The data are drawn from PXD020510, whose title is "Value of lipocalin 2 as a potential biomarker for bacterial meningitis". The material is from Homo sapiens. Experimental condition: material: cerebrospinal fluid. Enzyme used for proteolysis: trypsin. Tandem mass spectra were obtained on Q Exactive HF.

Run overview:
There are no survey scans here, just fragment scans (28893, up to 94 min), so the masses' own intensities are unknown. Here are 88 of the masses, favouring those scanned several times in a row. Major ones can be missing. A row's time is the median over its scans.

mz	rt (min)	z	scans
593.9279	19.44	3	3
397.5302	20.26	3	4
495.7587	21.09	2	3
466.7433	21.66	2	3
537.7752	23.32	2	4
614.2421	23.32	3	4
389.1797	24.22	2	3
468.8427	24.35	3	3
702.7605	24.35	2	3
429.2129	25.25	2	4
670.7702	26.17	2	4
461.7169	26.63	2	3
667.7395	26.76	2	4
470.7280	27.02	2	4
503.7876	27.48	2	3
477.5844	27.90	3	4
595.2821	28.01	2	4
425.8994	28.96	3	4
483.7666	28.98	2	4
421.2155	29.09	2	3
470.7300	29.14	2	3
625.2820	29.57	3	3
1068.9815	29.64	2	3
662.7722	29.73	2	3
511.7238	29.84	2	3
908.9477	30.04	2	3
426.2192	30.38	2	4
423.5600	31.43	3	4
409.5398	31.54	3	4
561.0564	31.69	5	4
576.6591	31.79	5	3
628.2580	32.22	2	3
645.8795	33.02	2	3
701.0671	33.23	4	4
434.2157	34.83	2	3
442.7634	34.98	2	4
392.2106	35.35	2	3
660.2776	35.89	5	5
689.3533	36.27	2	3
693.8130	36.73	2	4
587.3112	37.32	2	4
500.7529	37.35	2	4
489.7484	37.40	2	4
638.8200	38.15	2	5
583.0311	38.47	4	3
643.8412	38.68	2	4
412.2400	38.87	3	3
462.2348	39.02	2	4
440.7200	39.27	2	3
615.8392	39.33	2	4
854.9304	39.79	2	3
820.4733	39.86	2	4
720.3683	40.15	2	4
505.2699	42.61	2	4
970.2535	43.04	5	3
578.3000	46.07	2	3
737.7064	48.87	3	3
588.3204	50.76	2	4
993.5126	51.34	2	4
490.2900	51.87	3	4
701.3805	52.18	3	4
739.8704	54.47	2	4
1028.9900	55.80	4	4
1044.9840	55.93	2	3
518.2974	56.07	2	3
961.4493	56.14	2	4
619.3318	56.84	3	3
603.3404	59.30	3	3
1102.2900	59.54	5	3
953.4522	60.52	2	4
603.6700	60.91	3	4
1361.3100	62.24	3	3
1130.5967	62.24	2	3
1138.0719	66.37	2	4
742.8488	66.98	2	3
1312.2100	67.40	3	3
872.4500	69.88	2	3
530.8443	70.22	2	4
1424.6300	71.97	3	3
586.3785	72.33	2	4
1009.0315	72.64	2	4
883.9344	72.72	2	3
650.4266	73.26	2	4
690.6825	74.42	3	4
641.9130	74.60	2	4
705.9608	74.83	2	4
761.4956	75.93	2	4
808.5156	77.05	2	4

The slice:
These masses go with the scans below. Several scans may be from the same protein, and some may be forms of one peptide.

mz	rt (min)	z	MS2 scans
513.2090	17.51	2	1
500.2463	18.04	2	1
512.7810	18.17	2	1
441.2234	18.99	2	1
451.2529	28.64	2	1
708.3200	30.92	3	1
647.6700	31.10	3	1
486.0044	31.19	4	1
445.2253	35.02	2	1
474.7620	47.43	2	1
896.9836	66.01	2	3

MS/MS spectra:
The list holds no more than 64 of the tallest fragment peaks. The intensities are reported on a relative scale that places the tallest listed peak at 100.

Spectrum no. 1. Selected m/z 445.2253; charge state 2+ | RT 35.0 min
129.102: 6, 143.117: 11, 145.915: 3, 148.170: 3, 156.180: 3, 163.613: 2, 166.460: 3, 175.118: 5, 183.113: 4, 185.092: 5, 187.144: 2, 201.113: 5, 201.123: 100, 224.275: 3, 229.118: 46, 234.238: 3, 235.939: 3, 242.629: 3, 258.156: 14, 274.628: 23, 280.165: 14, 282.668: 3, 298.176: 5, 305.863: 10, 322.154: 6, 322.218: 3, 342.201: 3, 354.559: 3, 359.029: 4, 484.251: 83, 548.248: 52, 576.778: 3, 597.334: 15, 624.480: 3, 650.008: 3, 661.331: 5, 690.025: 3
Sequence: DLLPEM[Oxidation]R
Match probability: 90%
Other contenders: none close
Fragment annotation: 175.118: y1, 322.154: y2, 548.248: y4, 274.628: y4^2, 661.331: y5, 229.118: b2, 342.201: b3, 258.156: y2-64, 484.251: y4-64, 242.629: y4-64^2, 597.334: y5-64, 201.123: a2

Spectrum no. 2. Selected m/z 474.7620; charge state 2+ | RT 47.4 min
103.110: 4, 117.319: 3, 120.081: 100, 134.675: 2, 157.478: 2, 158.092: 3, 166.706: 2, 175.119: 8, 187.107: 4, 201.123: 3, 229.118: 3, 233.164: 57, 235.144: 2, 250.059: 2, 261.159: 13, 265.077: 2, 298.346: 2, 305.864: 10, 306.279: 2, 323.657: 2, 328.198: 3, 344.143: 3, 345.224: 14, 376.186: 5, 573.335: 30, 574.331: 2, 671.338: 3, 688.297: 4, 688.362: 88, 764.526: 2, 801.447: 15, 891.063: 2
Sequence: FLDVELGR
Match probability: 99%
Other contenders: none close
Fragment annotation: 175.119: y1, 345.224: y3, 573.335: y5, 688.362: y6, 801.447: y7, 261.159: b2, 376.186: b3, 158.092: y1-17, 328.198: y3-17, 671.338: y6-17, 233.164: a2, 201.123: LD-28 internal, 229.118: LD internal, 344.143: DVE internal, 120.081: F immonium

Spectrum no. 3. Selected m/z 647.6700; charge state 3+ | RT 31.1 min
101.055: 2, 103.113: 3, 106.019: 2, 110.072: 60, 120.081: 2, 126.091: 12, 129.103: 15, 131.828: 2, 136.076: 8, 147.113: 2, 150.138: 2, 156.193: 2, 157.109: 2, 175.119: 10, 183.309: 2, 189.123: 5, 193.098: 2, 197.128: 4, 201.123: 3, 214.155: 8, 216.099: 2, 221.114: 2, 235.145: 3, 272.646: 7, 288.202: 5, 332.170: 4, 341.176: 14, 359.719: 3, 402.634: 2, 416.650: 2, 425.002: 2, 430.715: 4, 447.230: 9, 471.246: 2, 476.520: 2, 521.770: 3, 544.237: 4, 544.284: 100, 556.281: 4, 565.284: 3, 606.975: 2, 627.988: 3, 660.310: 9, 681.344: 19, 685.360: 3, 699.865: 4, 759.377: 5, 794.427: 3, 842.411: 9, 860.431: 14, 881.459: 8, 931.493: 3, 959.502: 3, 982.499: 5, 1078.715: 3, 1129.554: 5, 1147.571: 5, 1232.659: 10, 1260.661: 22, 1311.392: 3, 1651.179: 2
Sequence: RPAYGDVTVTSLHPGGSAR
Match probability: 99%
Other contenders: none close
Fragment annotation: 175.119: y1, 447.230: y5, 544.284: y6, 272.646: y6^2, 681.344: y7, 341.176: y7^2, 794.427: y8, 881.459: y9, 982.499: y10, 660.310: b6, 759.377: b7, 860.431: b8, 430.715: b8^2, 959.502: b9, 1147.571: b11, 1260.661: b12, 157.109: y1-18, 332.170: y7-18^2, 842.411: b8-18, 471.246: b9-18^2, 521.770: b10-18^2, 1129.554: b11-18, 565.284: b11-18^2, 931.493: a9, 1232.659: a12, 201.123: VT internal, 216.099: GSA internal, 110.072: H immonium, 136.076: Y immonium

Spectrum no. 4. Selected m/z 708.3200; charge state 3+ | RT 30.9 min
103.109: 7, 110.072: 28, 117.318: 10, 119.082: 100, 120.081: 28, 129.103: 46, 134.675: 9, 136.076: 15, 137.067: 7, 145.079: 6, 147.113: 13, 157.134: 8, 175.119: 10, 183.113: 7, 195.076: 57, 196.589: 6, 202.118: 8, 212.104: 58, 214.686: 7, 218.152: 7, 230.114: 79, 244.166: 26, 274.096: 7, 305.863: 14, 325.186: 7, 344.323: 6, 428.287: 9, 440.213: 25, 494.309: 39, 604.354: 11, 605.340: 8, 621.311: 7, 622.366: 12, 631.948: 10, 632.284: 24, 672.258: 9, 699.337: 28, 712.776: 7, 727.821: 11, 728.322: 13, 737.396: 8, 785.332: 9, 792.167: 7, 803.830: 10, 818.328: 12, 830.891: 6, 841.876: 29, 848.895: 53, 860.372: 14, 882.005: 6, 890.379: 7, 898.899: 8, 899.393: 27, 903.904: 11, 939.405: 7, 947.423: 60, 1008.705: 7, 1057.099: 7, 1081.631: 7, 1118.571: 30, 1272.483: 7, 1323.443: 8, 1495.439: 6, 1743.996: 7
Sequence: TQPNLDNC[+119.0041]PFHDQPHLK
Match probability: 40%
Other contenders: none close
Fragment annotation: 147.113: y1, 494.309: y4, 622.366: y5, 737.396: y6, 1118.571: y9, 727.821: y11^2, 785.332: y12^2, 841.876: y13^2, 898.899: y14^2, 947.423: y15^2, 631.948: y15^3, 230.114: b2, 129.103: y1-18, 605.340: y5-17, 890.379: y14-17^2, 212.104: b2-18, 202.118: a2, 325.186: PNL internal, 440.213: PNLD internal, 110.072: H immonium, 120.081: F immonium, 728.322: y11^2 13C

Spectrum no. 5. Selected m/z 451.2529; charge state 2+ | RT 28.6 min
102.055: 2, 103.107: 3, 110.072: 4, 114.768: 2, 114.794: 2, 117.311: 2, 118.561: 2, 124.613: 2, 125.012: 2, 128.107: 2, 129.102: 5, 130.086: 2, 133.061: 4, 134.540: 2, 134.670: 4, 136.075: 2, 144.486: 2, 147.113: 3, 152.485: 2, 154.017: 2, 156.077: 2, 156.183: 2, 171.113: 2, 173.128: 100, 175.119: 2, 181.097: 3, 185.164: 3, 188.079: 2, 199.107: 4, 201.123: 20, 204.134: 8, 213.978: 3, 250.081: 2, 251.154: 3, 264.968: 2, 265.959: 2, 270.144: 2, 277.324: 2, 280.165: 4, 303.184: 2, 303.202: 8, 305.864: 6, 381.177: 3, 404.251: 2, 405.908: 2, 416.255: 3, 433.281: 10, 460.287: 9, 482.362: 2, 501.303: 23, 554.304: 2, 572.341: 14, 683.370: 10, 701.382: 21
Sequence: SLEAPTVGK
Match probability: 99%
Other contenders: none close
Fragment annotation: 147.113: y1, 204.134: y2, 303.202: y3, 404.251: y4, 501.303: y5, 251.154: y5^2, 572.341: y6, 701.382: y7, 201.123: b2, 129.102: y1-18, 130.086: y1-17, 683.370: y7-18, 173.128: a2, 171.113: PT-28 internal, 181.097: PT-18 internal, 199.107: PT internal, 270.144: APT internal, 102.055: E immonium

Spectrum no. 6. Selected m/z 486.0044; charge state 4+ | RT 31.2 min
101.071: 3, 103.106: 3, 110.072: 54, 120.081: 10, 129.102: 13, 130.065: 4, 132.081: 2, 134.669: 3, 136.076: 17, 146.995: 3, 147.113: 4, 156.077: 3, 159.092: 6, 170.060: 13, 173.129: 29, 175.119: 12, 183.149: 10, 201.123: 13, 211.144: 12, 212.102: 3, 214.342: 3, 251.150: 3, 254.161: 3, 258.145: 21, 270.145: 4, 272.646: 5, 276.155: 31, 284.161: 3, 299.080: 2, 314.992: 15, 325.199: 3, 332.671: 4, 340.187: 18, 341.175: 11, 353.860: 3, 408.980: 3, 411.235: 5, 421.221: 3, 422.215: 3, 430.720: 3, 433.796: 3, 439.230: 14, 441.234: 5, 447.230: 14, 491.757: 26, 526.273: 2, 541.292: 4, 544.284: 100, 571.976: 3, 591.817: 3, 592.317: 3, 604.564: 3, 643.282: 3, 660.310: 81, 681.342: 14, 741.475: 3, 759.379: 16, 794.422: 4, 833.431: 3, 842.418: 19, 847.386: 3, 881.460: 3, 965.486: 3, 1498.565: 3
The same neutral mass as scan 3, in a different charge state and at about the same time. Shared peaks include scan 3's y1, y5, y6, y6^2, y7, y7^2, y8 and y9.
Sequence: RPAYGDVTVTSLHPGGSAR
Match probability: 99%
Other contenders: none close
Fragment annotation: 175.119: y1, 447.230: y5, 544.284: y6, 272.646: y6^2, 681.342: y7, 341.175: y7^2, 794.422: y8, 881.460: y9, 441.234: y9^2, 491.757: y10^2, 541.292: y11^2, 591.817: y12^2, 254.161: b2, 325.199: b3, 660.310: b6, 759.379: b7, 430.720: b8^2, 526.273: y6-18, 965.486: y10-17, 643.282: b6-17, 842.418: b8-18, 173.129: VT-28 internal, 201.123: VT internal, 212.102: PGG internal, 251.150: LH internal, 439.230: TSLH internal, 110.072: H immonium, 136.076: Y immonium, 592.317: y12^2 13C

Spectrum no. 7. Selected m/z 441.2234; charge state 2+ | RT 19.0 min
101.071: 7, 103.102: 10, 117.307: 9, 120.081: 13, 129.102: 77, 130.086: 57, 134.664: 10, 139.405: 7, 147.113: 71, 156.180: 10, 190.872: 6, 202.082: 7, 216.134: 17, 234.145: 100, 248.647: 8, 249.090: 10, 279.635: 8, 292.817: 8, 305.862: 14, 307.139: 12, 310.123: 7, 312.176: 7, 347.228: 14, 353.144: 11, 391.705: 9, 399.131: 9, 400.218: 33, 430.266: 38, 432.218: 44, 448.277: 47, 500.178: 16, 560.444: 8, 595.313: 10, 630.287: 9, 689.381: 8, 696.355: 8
Sequence: QGTM[Oxidation]TLSK
Match probability: 99%
Other contenders: none close
Fragment annotation: 147.113: y1, 234.145: y2, 347.228: y3, 448.277: y4, 595.313: y5, 696.355: y6, 129.102: y1-18, 130.086: y1-17, 216.134: y2-18, 430.266: y4-18, 689.381: y7-64, 630.287: b6-18, 101.071: a1, 432.218: parent-18^2, 249.090: TM[Oxidation] internal

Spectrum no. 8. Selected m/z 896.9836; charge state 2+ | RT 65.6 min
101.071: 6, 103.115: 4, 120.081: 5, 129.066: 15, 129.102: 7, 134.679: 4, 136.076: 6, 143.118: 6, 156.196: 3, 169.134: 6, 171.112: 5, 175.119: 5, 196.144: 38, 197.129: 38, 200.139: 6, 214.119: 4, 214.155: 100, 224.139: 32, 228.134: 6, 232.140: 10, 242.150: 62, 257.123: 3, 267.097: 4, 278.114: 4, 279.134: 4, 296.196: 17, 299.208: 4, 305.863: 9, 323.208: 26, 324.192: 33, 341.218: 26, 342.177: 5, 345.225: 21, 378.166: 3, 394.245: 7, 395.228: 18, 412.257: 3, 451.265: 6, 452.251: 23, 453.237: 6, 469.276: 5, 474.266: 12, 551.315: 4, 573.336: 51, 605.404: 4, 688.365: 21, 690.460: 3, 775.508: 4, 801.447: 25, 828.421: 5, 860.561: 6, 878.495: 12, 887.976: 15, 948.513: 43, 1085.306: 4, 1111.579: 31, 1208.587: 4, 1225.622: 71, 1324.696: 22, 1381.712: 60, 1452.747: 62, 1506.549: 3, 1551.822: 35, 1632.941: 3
Against scan 2, this peptide measures about 844.44 Da heavier. Shared peaks include scan 2's y1, y3, y5, y6 and y7.
Sequence: QIVAGVNYFLDVELGR
Match probability: 99%
Other contenders: none close
Fragment annotation: 175.119: y1, 232.140: y2, 345.225: y3, 474.266: y4, 573.336: y5, 688.365: y6, 801.447: y7, 948.513: y8, 1111.579: y9, 1225.622: y10, 1324.696: y11, 1381.712: y12, 1452.747: y13, 1551.822: y14, 242.150: b2, 341.218: b3, 412.257: b4, 469.276: b5, 1208.587: y10-17, 224.139: b2-18, 323.208: b3-18, 324.192: b3-17, 394.245: b4-18, 395.228: b4-17, 451.265: b5-18, 452.251: b5-17, 551.315: b6-17, 828.421: b8-17, 101.071: a1, 214.155: a2, 887.976: parent-18^2, 129.066: AG internal, 143.118: VA-28 internal, 171.112: VA internal, 214.119: VN internal, 228.134: VAG internal, 278.114: NY internal, 342.177: AGVN internal, 120.081: F immonium, 136.076: Y immonium

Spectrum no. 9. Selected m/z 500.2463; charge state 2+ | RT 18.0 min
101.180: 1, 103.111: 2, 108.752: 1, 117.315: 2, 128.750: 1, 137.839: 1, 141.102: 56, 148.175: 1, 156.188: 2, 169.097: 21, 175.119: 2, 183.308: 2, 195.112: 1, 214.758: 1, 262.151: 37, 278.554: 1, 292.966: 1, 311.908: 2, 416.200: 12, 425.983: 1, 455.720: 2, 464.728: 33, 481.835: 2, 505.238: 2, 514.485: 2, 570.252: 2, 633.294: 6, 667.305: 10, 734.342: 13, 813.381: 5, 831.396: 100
Sequence: APPTQQDSR
Match probability: 99%
Other contenders: none close
Fragment annotation: 175.119: y1, 262.151: y2, 505.238: y4, 633.294: y5, 734.342: y6, 831.396: y7, 416.200: y7^2, 464.728: y8^2, 169.097: b2, 813.381: y7-18, 455.720: y8-18^2, 141.102: a2, 195.112: PP internal, 570.252: PTQQD internal, 667.305: PPTQQD internal

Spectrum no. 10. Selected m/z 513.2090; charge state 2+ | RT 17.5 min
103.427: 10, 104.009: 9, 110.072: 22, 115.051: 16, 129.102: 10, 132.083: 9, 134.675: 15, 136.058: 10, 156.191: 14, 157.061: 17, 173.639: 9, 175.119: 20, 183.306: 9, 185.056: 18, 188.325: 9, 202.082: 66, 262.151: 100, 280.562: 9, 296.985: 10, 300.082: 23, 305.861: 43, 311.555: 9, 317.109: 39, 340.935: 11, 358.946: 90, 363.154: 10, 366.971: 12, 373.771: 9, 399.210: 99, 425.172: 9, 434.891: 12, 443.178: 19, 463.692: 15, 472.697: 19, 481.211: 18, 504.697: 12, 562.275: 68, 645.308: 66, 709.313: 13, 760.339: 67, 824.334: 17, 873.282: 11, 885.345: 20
Sequence: SNDM[Oxidation]YHSR
Match probability: 99%
Other contenders: none close
Fragment annotation: 175.119: y1, 262.151: y2, 399.210: y3, 562.275: y4, 709.313: y5, 824.334: y6, 202.082: b2, 317.109: b3, 645.308: y5-64, 760.339: y6-64, 185.056: b2-17, 300.082: b3-17, 481.211: parent-64^2, 504.697: parent-17^2, 110.072: H immonium

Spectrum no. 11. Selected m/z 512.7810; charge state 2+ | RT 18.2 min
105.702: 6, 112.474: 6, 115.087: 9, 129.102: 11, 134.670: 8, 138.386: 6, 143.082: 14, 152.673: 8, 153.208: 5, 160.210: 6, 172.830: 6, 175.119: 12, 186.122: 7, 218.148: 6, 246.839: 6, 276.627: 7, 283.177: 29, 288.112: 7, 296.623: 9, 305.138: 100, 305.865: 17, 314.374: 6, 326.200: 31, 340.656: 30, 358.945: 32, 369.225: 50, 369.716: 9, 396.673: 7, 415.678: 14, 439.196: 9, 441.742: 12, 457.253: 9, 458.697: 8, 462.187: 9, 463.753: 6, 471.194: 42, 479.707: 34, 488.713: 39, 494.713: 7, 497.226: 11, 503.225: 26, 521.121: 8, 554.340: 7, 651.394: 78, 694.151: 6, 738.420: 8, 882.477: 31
Sequence: AAGSSPGKPPR
Match probability: 99%
Other contenders: none close
Fragment annotation: 175.119: y1, 369.225: y3, 554.340: y5, 651.394: y6, 326.200: y6^2, 738.420: y7, 369.716: y7^2, 882.477: y9, 441.742: y9^2, 143.082: b2, 115.087: a2, 283.177: PGK internal

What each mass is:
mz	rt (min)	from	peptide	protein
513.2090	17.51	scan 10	SNDM[Oxidation]YHSR	CST3
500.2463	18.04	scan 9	APPTQQDSR	OGN
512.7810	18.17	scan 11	AAGSSPGKPPR	CST3
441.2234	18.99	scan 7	QGTM[Oxidation]TLSK	CST3
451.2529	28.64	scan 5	SLEAPTVGK	SEZ6
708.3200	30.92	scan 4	TQPNLDNC[+119.0041]PFHDQPHLK (only a guess)	CST3, if the peptide is right
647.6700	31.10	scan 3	RPAYGDVTVTSLHPGGSAR	SEZ6
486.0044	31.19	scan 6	RPAYGDVTVTSLHPGGSAR	SEZ6
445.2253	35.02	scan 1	DLLPEM[Oxidation]R	RNASET2
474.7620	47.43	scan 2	FLDVELGR	CST3
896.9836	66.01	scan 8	QIVAGVNYFLDVELGR	CST3

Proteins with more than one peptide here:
- Scans 2, 7, 8, 10 and 11: 5 peptides of Cystatin-C (CST3, P01034). These scans cover residues 24-34, 64-71, 81-96 and 133-140 of its 146 residues. Scan 4 may belong here too.
- Scans 3, 5 and 6: 2 peptides of Seizure protein 6 homolog (SEZ6, Q53EL9). These scans cover residues 21-29 and 362-380 of its 994 residues.